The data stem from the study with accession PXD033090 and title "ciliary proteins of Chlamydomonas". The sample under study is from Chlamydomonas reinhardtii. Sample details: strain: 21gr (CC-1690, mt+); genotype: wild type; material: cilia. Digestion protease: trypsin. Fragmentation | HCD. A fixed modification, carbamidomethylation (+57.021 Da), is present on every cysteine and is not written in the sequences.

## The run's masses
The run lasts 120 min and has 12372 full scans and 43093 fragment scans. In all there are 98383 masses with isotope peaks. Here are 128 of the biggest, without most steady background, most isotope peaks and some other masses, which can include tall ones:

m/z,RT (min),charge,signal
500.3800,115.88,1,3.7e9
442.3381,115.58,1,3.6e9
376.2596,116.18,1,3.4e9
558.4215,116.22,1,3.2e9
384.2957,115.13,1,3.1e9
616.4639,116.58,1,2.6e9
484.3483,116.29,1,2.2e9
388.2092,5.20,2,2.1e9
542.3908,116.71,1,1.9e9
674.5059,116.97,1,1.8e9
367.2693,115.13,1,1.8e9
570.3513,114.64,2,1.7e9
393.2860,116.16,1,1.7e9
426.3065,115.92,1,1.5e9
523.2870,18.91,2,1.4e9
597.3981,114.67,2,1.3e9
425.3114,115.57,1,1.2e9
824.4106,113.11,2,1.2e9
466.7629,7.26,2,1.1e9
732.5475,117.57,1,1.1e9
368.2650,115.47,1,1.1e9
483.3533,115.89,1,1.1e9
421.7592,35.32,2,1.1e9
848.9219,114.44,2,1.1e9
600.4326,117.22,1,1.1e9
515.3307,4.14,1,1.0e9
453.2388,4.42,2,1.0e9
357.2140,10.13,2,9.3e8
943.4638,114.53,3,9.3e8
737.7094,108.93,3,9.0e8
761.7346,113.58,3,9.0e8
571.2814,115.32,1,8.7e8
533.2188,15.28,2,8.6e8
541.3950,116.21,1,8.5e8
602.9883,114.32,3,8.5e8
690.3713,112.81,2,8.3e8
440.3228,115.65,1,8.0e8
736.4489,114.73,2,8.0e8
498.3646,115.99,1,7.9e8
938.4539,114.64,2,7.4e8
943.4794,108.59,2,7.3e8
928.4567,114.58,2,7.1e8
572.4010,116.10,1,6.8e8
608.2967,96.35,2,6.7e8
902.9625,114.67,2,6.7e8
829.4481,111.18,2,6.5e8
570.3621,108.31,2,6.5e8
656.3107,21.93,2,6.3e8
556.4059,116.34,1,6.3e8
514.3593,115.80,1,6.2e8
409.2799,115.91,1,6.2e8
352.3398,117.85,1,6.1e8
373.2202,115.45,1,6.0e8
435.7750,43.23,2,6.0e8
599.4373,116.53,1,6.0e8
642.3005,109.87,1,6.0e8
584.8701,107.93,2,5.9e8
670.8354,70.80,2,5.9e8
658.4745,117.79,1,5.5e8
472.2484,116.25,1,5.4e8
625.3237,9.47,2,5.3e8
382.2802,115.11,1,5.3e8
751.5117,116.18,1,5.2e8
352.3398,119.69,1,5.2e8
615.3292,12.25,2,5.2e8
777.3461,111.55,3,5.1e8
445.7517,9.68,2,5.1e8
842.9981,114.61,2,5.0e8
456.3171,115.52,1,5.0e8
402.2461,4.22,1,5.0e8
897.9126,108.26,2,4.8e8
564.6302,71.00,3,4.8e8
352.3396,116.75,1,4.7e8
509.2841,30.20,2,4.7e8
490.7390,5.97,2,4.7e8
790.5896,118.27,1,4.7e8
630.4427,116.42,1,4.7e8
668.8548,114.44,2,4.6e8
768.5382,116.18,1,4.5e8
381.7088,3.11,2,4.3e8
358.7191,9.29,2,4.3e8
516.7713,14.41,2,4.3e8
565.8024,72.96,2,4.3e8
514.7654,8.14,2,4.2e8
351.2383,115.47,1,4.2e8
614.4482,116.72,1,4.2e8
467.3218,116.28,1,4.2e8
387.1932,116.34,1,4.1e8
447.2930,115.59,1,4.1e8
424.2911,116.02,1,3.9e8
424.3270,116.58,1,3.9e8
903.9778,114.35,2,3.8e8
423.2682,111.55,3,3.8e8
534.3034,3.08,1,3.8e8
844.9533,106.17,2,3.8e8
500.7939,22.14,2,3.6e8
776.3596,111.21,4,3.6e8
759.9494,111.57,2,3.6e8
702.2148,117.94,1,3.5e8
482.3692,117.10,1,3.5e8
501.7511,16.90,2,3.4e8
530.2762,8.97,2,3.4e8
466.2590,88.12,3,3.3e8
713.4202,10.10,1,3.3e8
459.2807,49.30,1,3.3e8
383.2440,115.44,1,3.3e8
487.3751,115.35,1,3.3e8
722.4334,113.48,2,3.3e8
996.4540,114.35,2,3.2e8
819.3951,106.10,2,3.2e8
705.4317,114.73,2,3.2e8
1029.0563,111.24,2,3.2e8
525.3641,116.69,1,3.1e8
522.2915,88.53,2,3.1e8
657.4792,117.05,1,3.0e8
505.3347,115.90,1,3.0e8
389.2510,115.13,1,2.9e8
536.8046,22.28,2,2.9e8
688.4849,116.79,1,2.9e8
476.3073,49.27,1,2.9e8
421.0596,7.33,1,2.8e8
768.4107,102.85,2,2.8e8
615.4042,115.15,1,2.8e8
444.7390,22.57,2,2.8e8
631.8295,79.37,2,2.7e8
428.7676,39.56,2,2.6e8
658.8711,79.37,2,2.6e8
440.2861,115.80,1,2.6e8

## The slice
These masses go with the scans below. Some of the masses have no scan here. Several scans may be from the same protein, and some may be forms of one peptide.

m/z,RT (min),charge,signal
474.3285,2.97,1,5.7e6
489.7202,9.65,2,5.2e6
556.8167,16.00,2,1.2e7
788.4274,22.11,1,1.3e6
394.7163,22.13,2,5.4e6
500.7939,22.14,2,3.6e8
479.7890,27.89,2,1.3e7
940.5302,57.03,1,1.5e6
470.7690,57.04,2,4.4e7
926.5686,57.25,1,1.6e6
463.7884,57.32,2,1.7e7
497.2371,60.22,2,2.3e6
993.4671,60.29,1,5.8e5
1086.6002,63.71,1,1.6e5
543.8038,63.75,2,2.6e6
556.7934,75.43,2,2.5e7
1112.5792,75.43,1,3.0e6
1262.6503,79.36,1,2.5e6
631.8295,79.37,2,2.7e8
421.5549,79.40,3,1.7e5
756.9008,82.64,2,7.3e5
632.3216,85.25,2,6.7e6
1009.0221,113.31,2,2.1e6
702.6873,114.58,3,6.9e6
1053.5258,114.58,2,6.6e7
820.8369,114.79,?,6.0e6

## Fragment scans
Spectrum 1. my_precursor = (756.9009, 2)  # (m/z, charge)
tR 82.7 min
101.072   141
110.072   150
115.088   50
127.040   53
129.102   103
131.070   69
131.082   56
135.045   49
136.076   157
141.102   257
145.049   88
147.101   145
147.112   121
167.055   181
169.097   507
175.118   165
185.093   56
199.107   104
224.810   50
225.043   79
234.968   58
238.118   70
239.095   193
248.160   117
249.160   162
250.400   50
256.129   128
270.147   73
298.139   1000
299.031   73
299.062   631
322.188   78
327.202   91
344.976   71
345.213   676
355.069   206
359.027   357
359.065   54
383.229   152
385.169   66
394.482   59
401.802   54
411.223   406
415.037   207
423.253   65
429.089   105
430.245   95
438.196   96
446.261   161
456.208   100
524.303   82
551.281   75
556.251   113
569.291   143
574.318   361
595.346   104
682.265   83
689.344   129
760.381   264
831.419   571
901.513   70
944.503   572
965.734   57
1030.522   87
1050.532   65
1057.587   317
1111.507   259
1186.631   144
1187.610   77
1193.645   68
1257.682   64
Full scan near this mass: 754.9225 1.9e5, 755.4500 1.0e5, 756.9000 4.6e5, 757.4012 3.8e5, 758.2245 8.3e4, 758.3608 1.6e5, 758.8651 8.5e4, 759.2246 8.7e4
Call: ASPAEILAADGATPTK, probability 0.99
Assignments:
ion	m/z
y1-H2O	129.10
a2	131.08
y1	147.11
b3-H2O	238.12
y2	248.16
b3	256.13
internal ATP	270.15
internal PAE	298.14
y3-H2O	327.20
y3	345.21
internal SPAE	385.17
internal PAEI	411.22
b5-H2O	438.20
y4	446.26
b5	456.21
internal PAEIL	524.30
b6-H2O	551.28
b6	569.29
y6	574.32
internal PAEILA	595.35
y7	689.34
y8	760.38
y9	831.42
y10	944.50
y11	1057.59
y12	1186.63

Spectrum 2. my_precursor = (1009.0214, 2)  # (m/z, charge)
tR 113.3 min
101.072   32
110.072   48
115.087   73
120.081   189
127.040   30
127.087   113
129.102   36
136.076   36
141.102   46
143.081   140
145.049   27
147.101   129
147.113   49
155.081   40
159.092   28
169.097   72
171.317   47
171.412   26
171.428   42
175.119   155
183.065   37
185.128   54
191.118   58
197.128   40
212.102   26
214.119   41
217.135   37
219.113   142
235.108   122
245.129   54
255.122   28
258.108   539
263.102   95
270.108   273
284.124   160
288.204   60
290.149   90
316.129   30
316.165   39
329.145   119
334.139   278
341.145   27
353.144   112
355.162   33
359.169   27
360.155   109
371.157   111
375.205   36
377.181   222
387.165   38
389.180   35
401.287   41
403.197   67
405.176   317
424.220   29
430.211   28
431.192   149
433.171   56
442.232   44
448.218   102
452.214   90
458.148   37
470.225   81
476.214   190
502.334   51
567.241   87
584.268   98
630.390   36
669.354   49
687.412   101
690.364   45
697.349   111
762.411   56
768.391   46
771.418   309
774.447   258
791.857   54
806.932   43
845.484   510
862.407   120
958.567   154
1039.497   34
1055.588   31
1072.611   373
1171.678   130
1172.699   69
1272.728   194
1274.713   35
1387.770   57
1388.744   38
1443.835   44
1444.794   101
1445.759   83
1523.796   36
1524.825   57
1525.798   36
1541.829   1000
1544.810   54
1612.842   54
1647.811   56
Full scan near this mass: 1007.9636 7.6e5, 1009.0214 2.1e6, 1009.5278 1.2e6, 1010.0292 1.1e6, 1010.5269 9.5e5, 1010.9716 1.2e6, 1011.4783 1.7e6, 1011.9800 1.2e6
Call: AADFAPGDTVNIASGQTLLR, probability 0.99
Assignments:
ion	m/z
Q immonium	101.07
a2	115.09
F immonium	120.08
internal PG-CO	127.09
internal AP-CO	141.10
b2	143.08
internal PG	155.08
internal AP	169.10
y1	175.12
internal IA	185.13
internal FA-CO	191.12
internal VN	214.12
internal FA	219.11
internal DF-CO	235.11
b3	258.11
internal DF	263.10
internal PGD	270.11
y2	288.20
internal FAP	316.17
internal ADF	334.14
internal APGD	341.15
internal PGDT	371.16
a4	377.18
b4-H2O	387.17
y3	401.29
b4	405.18
internal DFAP	431.19
a5	448.22
internal PGDTV	470.23
b5	476.21
y4	502.33
internal PGDTVN	584.27
y5	630.39
y6	687.41
y15-H2O++	762.41
y15++	771.42
y7	774.45
y16++	806.93
y8	845.48
y9	958.57
y10-NH3	1055.59
y10	1072.61
y11	1171.68
y12	1272.73
y15	1541.83

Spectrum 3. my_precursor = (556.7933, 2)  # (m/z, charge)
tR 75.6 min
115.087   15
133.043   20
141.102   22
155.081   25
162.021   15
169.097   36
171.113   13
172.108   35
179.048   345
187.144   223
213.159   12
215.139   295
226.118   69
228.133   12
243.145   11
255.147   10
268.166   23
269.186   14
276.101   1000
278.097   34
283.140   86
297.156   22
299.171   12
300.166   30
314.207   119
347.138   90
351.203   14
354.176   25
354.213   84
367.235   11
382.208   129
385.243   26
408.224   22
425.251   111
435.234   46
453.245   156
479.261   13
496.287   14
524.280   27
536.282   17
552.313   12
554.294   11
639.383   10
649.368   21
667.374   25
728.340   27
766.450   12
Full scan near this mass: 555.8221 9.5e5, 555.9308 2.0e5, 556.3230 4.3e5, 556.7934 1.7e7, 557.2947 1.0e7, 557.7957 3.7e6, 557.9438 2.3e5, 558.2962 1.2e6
Call: TLVAPGAGVAPC, probability 0.99
Assignments:
ion	m/z
C(cam) immonium	133.04
internal AP-CO	141.10
internal PG	155.08
internal AP	169.10
internal VA	171.11
y1	179.05
a2	187.14
internal LV	213.16
b2	215.14
internal APG	226.12
internal AGV	228.13
internal VAP	268.17
y2	276.10
internal PGAG	283.14
internal APGA	297.16
internal AGVA	299.17
b3	314.21
y3	347.14
b4-H2O	367.24
internal PGAGV	382.21
b4	385.24
internal PGAGVA	453.25
a8	639.38
b8-H2O	649.37
b8	667.37
y8	728.34
b9	766.45

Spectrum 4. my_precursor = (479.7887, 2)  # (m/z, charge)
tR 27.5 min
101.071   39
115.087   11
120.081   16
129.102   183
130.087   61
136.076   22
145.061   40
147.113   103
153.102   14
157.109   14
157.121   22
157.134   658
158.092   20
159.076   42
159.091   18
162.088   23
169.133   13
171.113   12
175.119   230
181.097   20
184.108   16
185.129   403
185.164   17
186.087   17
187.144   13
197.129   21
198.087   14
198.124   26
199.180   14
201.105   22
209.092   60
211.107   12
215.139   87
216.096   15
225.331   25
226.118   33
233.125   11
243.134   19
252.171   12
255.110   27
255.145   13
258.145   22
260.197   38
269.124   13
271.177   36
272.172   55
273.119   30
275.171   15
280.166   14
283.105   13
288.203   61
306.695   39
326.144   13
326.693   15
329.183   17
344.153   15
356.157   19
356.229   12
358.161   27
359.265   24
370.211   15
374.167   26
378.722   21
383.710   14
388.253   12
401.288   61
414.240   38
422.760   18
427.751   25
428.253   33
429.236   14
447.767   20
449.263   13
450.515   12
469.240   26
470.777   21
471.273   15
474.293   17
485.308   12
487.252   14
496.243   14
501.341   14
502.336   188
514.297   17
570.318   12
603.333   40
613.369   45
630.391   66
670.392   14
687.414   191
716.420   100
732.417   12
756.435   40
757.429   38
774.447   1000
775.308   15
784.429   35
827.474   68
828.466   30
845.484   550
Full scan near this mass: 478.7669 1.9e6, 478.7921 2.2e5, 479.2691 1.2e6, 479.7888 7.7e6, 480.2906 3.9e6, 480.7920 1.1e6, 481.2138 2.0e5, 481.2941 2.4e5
Relative to scan 2, this peptide measures about 1058.47 Da lighter. Shared peaks include that scan's y1, y2, y3, y4, y5, y6, y7 and y8.
Call: IASGQTLLR, probability 0.99
Assignments:
ion	m/z
Q immonium	101.07
internal SG	145.06
y1-H2O	157.11
a2	157.13
y1-NH3	158.09
internal AS	159.08
y1	175.12
b2	185.13
internal GQ	186.09
internal TL-CO	187.14
internal TL-H2O	197.13
internal ASG-H2O	198.09
internal TL	215.14
internal ASG	216.10
internal SGQ-H2O	255.11
y2-NH3	271.18
internal SGQ	273.12
y2	288.20
y5-H2O++	306.70
b4	329.18
internal SGQT	374.17
y7-H2O++	378.72
y3	401.29
y8-H2O++	414.24
prec-NH3++	471.27
y4-NH3	485.31
y4	502.34
y5-NH3	613.37
y5	630.39
y6-NH3	670.39
y6	687.41
y7-H2O	756.44
y7	774.45
y8-H2O	827.47
y8	845.48

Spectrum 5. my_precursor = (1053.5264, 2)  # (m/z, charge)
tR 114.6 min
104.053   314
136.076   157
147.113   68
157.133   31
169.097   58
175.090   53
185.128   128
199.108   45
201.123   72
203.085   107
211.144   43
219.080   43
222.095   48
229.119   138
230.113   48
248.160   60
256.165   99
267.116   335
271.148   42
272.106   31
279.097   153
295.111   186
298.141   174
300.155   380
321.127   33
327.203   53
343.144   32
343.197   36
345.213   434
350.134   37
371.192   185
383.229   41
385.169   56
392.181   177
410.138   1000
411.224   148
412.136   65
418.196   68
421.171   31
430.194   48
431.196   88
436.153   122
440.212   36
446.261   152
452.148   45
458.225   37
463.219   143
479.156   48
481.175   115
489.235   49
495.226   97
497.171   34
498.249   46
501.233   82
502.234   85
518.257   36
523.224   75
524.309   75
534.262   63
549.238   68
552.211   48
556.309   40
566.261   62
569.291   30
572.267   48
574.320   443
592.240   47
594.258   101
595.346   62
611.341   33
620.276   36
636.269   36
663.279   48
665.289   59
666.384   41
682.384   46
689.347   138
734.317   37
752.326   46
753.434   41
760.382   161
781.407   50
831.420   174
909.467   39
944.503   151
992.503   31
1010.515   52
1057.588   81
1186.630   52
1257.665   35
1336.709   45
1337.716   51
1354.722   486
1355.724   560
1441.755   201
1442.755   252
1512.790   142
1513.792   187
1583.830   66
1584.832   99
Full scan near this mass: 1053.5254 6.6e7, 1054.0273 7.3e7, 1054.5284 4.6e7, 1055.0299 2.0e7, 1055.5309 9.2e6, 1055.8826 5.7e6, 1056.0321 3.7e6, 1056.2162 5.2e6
Relative to scan 1, this peptide measures about 593.25 Da heavier. Shared peaks include scan 1's y4, y6, y7, y8, y9, y10, y11 and y12.
Call: MYDLAASPAEILAADGATPTK, probability 0.99
Assignments:
ion	m/z
M immonium	104.05
Y immonium	136.08
y1	147.11
internal LA-CO	157.13
internal PA	169.10
internal LA	185.13
internal TP	199.11
internal DL-CO	201.12
internal DL	229.12
internal AAS	230.11
y2	248.16
internal LAA	256.17
a2	267.12
internal YD	279.10
b2	295.11
internal PAE	298.14
internal DLA	300.16
y3-H2O	327.20
internal LAAS	343.20
y3	345.21
internal DLAA	371.19
internal SPAE	385.17
internal YDL	392.18
b3	410.14
internal PAEI	411.22
y4	446.26
internal YDLA	463.22
a4	495.23
b4	523.22
internal PAEIL	524.31
y6-H2O	556.31
a5	566.26
y6	574.32
b5	594.26
internal PAEILA	595.35
y7	689.35
b7-H2O	734.32
b7	752.33
y8	760.38
y9	831.42
y10	944.50
y11	1057.59
y12	1186.63
y13	1257.67
y14-H2O	1336.71
y14-H2O iso1	1337.72
y14	1354.72
y14 iso1	1355.72
y15	1441.76
y15 iso1	1442.76
y16	1512.79
y16 iso1	1513.79
y17	1583.83
y17 iso1	1584.83

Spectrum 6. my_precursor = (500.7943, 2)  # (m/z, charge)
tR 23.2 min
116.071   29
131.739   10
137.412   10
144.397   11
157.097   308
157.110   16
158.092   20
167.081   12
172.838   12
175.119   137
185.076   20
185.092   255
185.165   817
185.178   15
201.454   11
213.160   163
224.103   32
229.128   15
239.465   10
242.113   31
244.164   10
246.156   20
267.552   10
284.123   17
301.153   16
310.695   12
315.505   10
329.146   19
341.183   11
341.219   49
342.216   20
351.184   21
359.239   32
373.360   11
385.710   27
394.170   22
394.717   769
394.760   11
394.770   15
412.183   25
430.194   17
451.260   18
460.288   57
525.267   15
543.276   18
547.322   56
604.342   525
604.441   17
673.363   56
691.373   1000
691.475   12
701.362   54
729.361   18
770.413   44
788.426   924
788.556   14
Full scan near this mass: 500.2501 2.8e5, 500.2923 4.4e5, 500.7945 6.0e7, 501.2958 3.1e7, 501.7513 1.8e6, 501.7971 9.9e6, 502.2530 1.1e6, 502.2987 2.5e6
Call: VIPSGSTIAR, probability 0.99
Assignments:
ion	m/z
internal PS-CO	157.10
y1-H2O	157.11
y1-NH3	158.09
internal PS-H2O	167.08
y1	175.12
internal PS	185.09
a2	185.17
b2	213.16
internal PSG-H2O	224.10
y2-NH3	229.13
internal PSG	242.11
y2	246.16
internal PSGS	329.15
y3-NH3	342.22
y3	359.24
y8-H2O++	385.71
y8++	394.72
internal PSGST	430.19
y9++	451.26
y4	460.29
internal PSGSTI	543.28
y5	547.32
y6	604.34
y7-H2O	673.36
y7	691.37
y8-H2O	770.41
y8	788.43

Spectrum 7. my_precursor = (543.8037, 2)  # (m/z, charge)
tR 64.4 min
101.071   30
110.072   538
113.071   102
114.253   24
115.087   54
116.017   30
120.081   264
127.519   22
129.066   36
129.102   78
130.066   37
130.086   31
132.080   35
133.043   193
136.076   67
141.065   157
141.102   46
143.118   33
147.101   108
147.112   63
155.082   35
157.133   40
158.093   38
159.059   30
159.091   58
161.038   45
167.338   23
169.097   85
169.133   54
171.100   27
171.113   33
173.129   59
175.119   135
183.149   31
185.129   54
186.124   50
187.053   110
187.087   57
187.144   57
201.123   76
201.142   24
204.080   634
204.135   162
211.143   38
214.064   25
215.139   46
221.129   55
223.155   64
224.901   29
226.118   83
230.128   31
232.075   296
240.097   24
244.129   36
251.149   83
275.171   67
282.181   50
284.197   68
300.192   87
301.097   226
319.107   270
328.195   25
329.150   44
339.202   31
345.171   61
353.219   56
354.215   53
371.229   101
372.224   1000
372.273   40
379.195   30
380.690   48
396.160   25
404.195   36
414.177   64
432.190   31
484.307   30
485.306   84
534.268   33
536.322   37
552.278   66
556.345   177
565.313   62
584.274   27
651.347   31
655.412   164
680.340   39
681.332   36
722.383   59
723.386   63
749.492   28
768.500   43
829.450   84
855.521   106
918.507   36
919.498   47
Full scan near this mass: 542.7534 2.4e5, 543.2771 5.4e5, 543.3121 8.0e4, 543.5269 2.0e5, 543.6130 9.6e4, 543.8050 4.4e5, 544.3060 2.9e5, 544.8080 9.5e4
Call: CASLVALPAGK, probability 0.99
Assignments:
ion	m/z
internal AG-CO	101.07
internal AG	129.07
y1-H2O	129.10
y1-NH3	130.09
a1	133.04
internal PA-CO	141.10
internal VA-CO	143.12
y1	147.11
internal AL-CO	157.13
internal PA	169.10
internal VA	171.11
internal SL-CO	173.13
internal LP-CO	183.15
internal AL	185.13
y2-H2O	186.12
internal SL	201.12
a2	204.08
y2	204.14
internal LP	211.14
b2-H2O	214.06
internal PAG	226.12
b2	232.08
y3	275.17
internal ALP	282.18
internal LVA	284.20
internal SLV	300.19
b3-H2O	301.10
b3	319.11
internal LPAG	339.20
internal ALPA	353.22
y4-H2O	354.22
internal ASLV	371.23
y4	372.22
a4	404.20
b4-H2O	414.18
b4	432.19
y5	485.31
y6	556.35
y7	655.41
y8	768.50
y9	855.52

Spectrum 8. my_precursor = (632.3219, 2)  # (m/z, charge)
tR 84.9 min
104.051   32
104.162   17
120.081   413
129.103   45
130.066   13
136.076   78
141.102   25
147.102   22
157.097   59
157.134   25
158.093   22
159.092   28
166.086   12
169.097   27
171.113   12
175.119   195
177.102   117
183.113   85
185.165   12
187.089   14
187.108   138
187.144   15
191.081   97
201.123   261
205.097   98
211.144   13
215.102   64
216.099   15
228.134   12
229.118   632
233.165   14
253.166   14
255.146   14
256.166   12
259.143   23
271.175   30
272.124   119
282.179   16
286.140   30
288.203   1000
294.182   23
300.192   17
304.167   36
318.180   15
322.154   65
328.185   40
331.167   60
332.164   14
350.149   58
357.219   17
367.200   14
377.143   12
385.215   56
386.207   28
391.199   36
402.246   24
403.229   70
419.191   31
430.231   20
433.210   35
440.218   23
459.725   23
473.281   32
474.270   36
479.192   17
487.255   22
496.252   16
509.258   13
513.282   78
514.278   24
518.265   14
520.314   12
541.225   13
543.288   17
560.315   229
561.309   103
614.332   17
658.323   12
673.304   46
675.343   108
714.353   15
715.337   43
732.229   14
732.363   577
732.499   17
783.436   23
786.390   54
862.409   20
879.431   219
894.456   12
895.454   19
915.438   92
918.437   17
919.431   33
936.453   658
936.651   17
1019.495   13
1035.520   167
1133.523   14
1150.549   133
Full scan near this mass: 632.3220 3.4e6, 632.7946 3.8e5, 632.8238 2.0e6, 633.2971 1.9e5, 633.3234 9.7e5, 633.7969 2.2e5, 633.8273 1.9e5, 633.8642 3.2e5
Call: IDVGFGNSAN(deam)LR, probability 0.98
Assignments:
ion	m/z
F immonium	120.08
internal VG-CO	129.10
internal VG	157.10
y1-NH3	158.09
y1	175.12
internal GF-CO	177.10
internal DV-CO	187.11
a2	201.12
internal GF	205.10
internal DV	215.10
b2	229.12
y2-NH3	271.18
internal DVG	272.12
y2	288.20
a3	300.19
internal VGF	304.17
b3	328.19
b4-H2O	367.20
y3-NH3	386.21
y3	403.23
internal DVGF	419.19
y8++	440.22
y9-H2O++	459.73
y4	474.27
y10-H2O++	509.26
y10++	518.27
y5-H2O	543.29
y6	675.34
y7-H2O	714.35
y7-NH3	715.34
y7	732.36
y8-NH3	862.41
y8	879.43
y9-H2O	918.44
y9-NH3	919.43
y9	936.45
y10	1035.52
y11-NH3	1133.52
y11	1150.55

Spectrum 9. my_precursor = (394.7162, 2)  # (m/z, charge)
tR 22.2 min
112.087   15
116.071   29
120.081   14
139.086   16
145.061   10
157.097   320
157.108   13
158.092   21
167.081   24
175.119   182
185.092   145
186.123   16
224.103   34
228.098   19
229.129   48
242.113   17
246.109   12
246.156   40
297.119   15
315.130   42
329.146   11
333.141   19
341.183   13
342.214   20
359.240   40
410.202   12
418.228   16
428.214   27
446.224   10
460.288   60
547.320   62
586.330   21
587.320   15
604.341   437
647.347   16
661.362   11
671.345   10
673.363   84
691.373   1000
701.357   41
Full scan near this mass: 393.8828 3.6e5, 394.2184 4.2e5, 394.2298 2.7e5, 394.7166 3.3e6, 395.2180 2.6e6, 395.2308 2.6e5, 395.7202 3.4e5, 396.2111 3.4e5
Relative to scan 6, the neutral mass is about 212.16 Da lighter. The two peak together, so the shorter may have broken off the longer in the ion source. Recurring here: that scan's y1, y2, y3, y4, y5, y6 and y7.
Call: PSGSTIAR, probability 0.99
Assignments:
ion	m/z
R-NH3 immonium	112.09
internal SG	145.06
a2	157.10
y1-H2O	157.11
y1-NH3	158.09
b2-H2O	167.08
y1	175.12
b2	185.09
b3-H2O	224.10
internal GST-H2O	228.10
y2-NH3	229.13
b3	242.11
internal GST	246.11
y2	246.16
b4	329.15
internal SGST	333.14
y3-NH3	342.21
y3	359.24
y4	460.29
y5	547.32
y6-H2O	586.33
y6-NH3	587.32
y6	604.34
y7-H2O	673.36
y7	691.37

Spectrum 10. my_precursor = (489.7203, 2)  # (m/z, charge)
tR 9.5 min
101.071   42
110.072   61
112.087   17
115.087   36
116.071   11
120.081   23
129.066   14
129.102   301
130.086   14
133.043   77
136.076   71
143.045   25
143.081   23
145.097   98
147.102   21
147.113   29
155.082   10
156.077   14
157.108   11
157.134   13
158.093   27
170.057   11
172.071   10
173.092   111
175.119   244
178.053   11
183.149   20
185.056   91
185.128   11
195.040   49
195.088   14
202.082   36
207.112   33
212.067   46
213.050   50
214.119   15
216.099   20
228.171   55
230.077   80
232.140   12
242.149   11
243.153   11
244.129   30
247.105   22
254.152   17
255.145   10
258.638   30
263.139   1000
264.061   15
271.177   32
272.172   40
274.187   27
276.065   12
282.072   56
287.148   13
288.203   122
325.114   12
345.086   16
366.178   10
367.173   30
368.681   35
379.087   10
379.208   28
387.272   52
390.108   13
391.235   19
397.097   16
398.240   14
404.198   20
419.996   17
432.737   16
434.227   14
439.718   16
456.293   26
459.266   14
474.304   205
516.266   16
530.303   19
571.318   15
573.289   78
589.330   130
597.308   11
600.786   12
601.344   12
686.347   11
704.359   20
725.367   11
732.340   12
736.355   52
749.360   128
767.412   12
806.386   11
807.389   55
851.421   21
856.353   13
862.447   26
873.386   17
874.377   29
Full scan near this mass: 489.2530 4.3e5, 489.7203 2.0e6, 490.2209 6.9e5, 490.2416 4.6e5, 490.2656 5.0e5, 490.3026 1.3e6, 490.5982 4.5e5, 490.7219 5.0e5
Call: DNCDSVIR, probability 0.99
Assignments:
ion	m/z
R-NH3 immonium	112.09
C(cam) immonium	133.04
y1-H2O	157.11
y1-NH3	158.09
y1	175.12
a2	202.08
b2-H2O	212.07
b2-NH3	213.05
b2	230.08
y2-NH3	271.18
y2	288.20
y6-H2O++	366.18
y3	387.27
b3	390.11
y4-H2O	456.29
y4	474.30
y5-H2O	571.32
y5	589.33
y6-NH3	732.34
y6	749.36

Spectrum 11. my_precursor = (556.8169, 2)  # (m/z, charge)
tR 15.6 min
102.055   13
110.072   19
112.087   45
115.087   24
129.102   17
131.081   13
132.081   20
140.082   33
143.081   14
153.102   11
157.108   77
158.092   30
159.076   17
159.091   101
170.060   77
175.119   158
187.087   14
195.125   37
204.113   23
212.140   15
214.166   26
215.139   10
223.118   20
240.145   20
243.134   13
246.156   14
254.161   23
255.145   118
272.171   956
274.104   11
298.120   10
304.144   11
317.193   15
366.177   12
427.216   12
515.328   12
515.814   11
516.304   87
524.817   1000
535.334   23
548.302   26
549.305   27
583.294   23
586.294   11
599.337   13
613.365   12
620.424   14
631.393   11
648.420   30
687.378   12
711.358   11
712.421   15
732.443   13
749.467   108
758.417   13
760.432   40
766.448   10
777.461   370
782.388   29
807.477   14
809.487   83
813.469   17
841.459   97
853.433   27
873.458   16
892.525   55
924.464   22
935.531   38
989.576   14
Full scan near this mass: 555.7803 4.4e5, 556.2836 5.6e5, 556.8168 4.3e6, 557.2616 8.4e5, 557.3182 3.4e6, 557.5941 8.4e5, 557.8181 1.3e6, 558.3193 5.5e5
Call: RM(ox)PVVIEPR, probability 0.99
Assignments:
ion	m/z
E immonium	102.06
R-NH3 immonium	112.09
y1-H2O	157.11
y1-NH3	158.09
y1	175.12
b2-CH4SO	240.15
y2-H2O	254.16
y2-NH3	255.15
y2	272.17
b2	304.14
prec-CH4SO++	524.82
b5-CH4SO	535.33
prec-NH3++	548.30
b5	599.34
y5	613.37
b6-CH4SO	648.42
b6	712.42
b7-CH4SO	777.46
y7	809.49
a7	813.47
b7	841.46
y8-CH4SO	892.53

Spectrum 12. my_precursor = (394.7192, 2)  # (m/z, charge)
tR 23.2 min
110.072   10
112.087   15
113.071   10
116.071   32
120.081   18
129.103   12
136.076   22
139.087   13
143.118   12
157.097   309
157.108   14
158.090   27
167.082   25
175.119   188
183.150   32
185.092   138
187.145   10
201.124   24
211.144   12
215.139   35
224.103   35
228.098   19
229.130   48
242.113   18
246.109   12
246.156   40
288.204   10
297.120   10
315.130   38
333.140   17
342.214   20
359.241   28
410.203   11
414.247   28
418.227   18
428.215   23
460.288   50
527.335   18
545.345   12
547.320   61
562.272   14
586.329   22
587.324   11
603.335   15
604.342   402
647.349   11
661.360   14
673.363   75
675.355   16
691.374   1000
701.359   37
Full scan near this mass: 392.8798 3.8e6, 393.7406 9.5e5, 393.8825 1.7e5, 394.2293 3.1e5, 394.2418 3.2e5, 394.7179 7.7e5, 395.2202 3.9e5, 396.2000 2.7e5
Same precursor as scan 9. Shared peaks include that scan's b3, y1, y2, y3, y4, y5, y6 and y7.
Call: PSGSTIAR, probability 0.99
Assignments:
ion	m/z
R-NH3 immonium	112.09
a2	157.10
y1-H2O	157.11
y1-NH3	158.09
b2-H2O	167.08
y1	175.12
b2	185.09
internal TI-CO	187.15
internal TI	215.14
b3-H2O	224.10
internal GST-H2O	228.10
y2-NH3	229.13
b3	242.11
internal GST	246.11
y2	246.16
internal SGST	333.14
y3-NH3	342.21
y3	359.24
y4	460.29
y5	547.32
y6-H2O	586.33
y6	604.34
y7-H2O	673.36
y7	691.37

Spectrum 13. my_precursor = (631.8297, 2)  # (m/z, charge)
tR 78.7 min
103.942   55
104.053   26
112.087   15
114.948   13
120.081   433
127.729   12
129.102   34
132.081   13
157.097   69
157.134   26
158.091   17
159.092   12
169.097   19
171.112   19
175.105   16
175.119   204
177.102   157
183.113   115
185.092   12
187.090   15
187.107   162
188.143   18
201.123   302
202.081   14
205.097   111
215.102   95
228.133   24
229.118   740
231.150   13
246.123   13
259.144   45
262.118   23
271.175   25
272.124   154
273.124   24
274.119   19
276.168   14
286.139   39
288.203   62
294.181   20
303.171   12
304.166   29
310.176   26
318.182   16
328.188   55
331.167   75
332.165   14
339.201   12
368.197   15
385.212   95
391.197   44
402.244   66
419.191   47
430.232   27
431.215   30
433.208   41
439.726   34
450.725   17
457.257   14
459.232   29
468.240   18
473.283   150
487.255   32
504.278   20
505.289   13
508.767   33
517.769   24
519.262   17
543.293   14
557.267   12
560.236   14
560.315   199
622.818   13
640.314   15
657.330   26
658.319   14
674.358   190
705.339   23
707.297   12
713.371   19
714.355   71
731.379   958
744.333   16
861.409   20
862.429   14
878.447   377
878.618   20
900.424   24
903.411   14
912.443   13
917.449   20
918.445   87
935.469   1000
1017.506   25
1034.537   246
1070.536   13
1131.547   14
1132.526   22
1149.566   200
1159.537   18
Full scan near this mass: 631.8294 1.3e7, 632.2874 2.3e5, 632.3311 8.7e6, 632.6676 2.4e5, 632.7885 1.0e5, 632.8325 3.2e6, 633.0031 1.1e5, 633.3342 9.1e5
Compared with scan 8, this peptide measures about 0.98 Da lighter. Recurring here: that scan's b2, b3, y1 and y2. Moved by the same mass: that scan's y3 to 402.24, y4 to 473.28, y6 to 674.36, y7 to 731.38, y8 to 878.45.
Call: IDVGFGNSANLR, probability 0.99
Assignments:
ion	m/z
R-NH3 immonium	112.09
F immonium	120.08
internal VG-CO	129.10
internal VG	157.10
y1-NH3	158.09
y1	175.12
internal GF-CO	177.10
internal DV-CO	187.11
a2	201.12
internal NS	202.08
internal GF	205.10
internal DV	215.10
internal NL	228.13
b2	229.12
internal GFG	262.12
y2-NH3	271.18
internal DVG	272.12
y2	288.20
internal VGF	304.17
b3-H2O	310.18
b3	328.19
b4	385.21
y3	402.24
internal DVGF	419.19
y8-NH3++	431.22
y8++	439.73
y9-H2O++	459.23
y9++	468.24
y4	473.28
y10-H2O++	508.77
y10++	517.77
y5-NH3	543.29
y5	560.32
prec-H2O++	622.82
y6-NH3	657.33
y6	674.36
y7-H2O	713.37
y7-NH3	714.36
y7	731.38
b9	861.41
y8	878.45
y9-NH3	918.45
y9	935.47
y10-NH3	1017.51
y10	1034.54
b11-H2O	1070.54
y11-H2O	1131.55
y11	1149.57

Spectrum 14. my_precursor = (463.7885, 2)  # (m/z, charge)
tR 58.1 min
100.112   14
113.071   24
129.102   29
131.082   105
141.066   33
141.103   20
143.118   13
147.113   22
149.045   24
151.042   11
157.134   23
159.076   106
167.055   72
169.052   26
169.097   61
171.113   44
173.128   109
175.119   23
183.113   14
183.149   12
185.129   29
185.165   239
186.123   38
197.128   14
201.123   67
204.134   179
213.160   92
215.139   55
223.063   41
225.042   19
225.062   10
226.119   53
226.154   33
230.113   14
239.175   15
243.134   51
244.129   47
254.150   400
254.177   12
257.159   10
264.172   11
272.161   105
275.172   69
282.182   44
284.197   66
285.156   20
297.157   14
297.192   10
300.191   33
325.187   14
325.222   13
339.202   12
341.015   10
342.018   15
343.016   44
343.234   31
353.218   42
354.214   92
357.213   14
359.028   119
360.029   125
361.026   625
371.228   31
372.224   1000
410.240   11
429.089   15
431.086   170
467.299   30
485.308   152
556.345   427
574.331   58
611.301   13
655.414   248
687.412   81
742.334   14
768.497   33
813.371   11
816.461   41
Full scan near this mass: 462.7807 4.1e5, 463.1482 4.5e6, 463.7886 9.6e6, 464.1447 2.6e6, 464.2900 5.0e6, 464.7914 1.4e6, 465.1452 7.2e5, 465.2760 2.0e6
Relative to scan 7, the neutral mass is about 160.03 Da lighter. Recurring here: scan 7's y1, y2, y3, y4, y5, y6, y7 and y8. Moved by the same mass: that scan's b3 to 159.08 (b2 here), b4 to 272.16 (b3 here).
Call: ASLVALPAGK, probability 0.99
Assignments:
ion	m/z
y1-H2O	129.10
a2	131.08
b2-H2O	141.07
internal PA-CO	141.10
internal VA-CO	143.12
y1	147.11
internal AL-CO	157.13
b2	159.08
internal PA	169.10
internal VA	171.11
internal SL-CO	173.13
internal SL-H2O	183.11
internal AL	185.13
internal LV-CO	185.17
y2-H2O	186.12
internal SL	201.12
y2	204.13
internal LV	213.16
internal PAG	226.12
b3-H2O	254.15
y3-H2O	257.16
b3	272.16
y3	275.17
internal ALP	282.18
internal LVA	284.20
internal SLV	300.19
internal LPAG	339.20
a4	343.23
b4-H2O	353.22
y4-H2O	354.21
b4	371.23
y4	372.22
y5	485.31
y6	556.35
y7	655.41
y8	768.50

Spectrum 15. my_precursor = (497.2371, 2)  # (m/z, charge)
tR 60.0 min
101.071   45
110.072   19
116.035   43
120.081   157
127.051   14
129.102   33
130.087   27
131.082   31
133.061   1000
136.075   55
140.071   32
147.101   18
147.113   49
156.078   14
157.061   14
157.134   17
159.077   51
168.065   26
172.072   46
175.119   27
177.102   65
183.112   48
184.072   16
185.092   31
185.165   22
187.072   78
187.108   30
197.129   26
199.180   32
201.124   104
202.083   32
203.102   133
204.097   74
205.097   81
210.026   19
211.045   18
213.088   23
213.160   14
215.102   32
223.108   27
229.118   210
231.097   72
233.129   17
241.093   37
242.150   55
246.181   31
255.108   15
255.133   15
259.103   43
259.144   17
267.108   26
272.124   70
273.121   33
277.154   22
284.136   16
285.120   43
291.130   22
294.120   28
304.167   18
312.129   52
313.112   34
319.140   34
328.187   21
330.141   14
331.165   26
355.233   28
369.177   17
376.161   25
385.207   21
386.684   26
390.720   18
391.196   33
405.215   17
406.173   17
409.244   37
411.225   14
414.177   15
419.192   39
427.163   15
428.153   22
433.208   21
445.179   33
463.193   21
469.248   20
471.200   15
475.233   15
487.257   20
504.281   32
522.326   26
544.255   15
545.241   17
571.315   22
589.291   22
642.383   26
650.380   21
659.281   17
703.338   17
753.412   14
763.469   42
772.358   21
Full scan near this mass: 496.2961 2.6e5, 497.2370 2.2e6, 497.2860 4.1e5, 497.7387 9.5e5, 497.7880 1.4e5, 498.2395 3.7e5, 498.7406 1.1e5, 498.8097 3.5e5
Against scan 13, this peptide measures about 269.19 Da lighter. Recurring here: scan 13's b2, b3 and b4. Moved by the same mass: that scan's y3 to 133.06 (y1 here), y4 to 204.10 (y2 here), y5 to 291.13 (y3 here).
Call: IDVGFGNSAN, probability 0.99
Assignments:
ion	m/z
y1-NH3	116.04
F immonium	120.08
internal SA-CO	131.08
y1	133.06
internal SA	159.08
internal GN	172.07
internal GF-CO	177.10
internal NS-H2O	184.07
y2-NH3	187.07
internal DV-CO	187.11
a2	201.12
internal NS	202.08
y2	204.10
internal GF	205.10
internal DV	215.10
b2	229.12
internal GNS-H2O	241.09
internal GNS	259.10
internal DVG	272.12
y3-H2O	273.12
y3	291.13
internal VGF	304.17
internal FGN	319.14
b3	328.19
internal GNSA	330.14
internal GFGN	376.16
b4	385.21
internal FGNS	406.17
internal DVGF	419.19
b6	589.29
b7	703.34
b8-H2O	772.36

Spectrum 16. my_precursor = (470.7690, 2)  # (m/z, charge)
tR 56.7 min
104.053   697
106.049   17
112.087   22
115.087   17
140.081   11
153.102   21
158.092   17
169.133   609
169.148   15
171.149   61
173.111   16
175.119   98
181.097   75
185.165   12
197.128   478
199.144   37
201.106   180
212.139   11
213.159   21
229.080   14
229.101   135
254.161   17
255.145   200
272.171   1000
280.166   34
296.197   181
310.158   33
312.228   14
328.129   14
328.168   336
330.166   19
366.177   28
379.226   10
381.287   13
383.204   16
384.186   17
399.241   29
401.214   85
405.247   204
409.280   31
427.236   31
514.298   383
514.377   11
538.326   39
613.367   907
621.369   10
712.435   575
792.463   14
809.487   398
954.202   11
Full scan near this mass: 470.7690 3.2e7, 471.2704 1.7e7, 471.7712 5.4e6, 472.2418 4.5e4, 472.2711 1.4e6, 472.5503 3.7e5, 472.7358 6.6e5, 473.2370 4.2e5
Against scan 11, this peptide measures about 172.10 Da lighter. Shared peaks include scan 11's y1, y2, y5 and y7. Moved by the same mass: scan 11's b5 to 427.24 (b4 here).
Call: MPVVIEPR, probability 0.99
Assignments:
ion	m/z
M immonium	104.05
R-NH3 immonium	112.09
y1-NH3	158.09
internal PV-CO	169.13
internal VV-CO	171.15
y1	175.12
internal VI-CO	185.17
internal PV	197.13
internal VV	199.14
a2	201.11
internal VI	213.16
b2	229.10
y2-H2O	254.16
y2-NH3	255.15
y2	272.17
internal PVV	296.20
b3-H2O	310.16
internal VVI	312.23
b3	328.17
y3-H2O	383.20
y3-NH3	384.19
a4	399.24
y3	401.21
y7++	405.25
internal PVVI	409.28
b4	427.24
y4	514.30
internal PVVIE	538.33
y5	613.37
y6	712.44
y7-NH3	792.46
y7	809.49

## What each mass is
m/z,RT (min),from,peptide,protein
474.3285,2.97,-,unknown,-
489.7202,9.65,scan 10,DNCDSVIR,Uncharacterized protein (A0A2K3DCH9)
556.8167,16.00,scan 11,RM(ox)PVVIEPR,Uncharacterized protein (A0A2K3DCH9)
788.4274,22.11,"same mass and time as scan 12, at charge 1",PSGSTIAR,Uncharacterized protein (A0A2K3DCH9)
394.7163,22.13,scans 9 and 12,PSGSTIAR,Uncharacterized protein (A0A2K3DCH9)
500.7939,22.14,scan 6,VIPSGSTIAR,Uncharacterized protein (A0A2K3DCH9)
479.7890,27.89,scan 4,IASGQTLLR,Uncharacterized protein (A0A2K3DCH9)
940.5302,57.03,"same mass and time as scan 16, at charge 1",MPVVIEPR,Uncharacterized protein (A0A2K3DCH9)
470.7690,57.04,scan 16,MPVVIEPR,Uncharacterized protein (A0A2K3DCH9)
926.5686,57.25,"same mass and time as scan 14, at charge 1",ASLVALPAGK,Uncharacterized protein (A0A2K3DCH9)
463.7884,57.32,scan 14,ASLVALPAGK,Uncharacterized protein (A0A2K3DCH9)
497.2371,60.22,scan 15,IDVGFGNSAN,Uncharacterized protein (A0A2K3DCH9)
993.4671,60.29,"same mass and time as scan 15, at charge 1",IDVGFGNSAN,Uncharacterized protein (A0A2K3DCH9)
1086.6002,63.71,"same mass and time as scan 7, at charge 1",CASLVALPAGK,Uncharacterized protein (A0A2K3DCH9)
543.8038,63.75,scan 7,CASLVALPAGK,Uncharacterized protein (A0A2K3DCH9)
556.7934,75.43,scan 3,TLVAPGAGVAPC,Uncharacterized protein (A0A2K3DCH9)
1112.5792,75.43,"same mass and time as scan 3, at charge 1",TLVAPGAGVAPC,Uncharacterized protein (A0A2K3DCH9)
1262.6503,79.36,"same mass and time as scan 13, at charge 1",IDVGFGNSANLR,Uncharacterized protein (A0A2K3DCH9)
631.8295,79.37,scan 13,IDVGFGNSANLR,Uncharacterized protein (A0A2K3DCH9)
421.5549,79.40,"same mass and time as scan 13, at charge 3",IDVGFGNSANLR,Uncharacterized protein (A0A2K3DCH9)
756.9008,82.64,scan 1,ASPAEILAADGATPTK,Uncharacterized protein (A0A2K3DCH9)
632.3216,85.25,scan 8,IDVGFGNSAN(deam)LR,Uncharacterized protein (A0A2K3DCH9)
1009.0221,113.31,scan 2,AADFAPGDTVNIASGQTLLR,Uncharacterized protein (A0A2K3DCH9)
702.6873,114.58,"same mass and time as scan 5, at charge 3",MYDLAASPAEILAADGATPTK,Uncharacterized protein (A0A2K3DCH9)
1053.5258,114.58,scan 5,MYDLAASPAEILAADGATPTK,Uncharacterized protein (A0A2K3DCH9)
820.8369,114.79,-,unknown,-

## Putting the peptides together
- Scans 1, 2, 3, 4, 5, 6, 7, 8, 9, 10, 11, 12, 13, 14, 15 and 16: 14 peptides of Uncharacterized protein (CHLRE_09g392867v5, A0A2K3DCH9). These scans cover residues 2723-2731, 2769-2779, 2798-2817, 2869-2919 and 2945-2956 of its 4389 residues.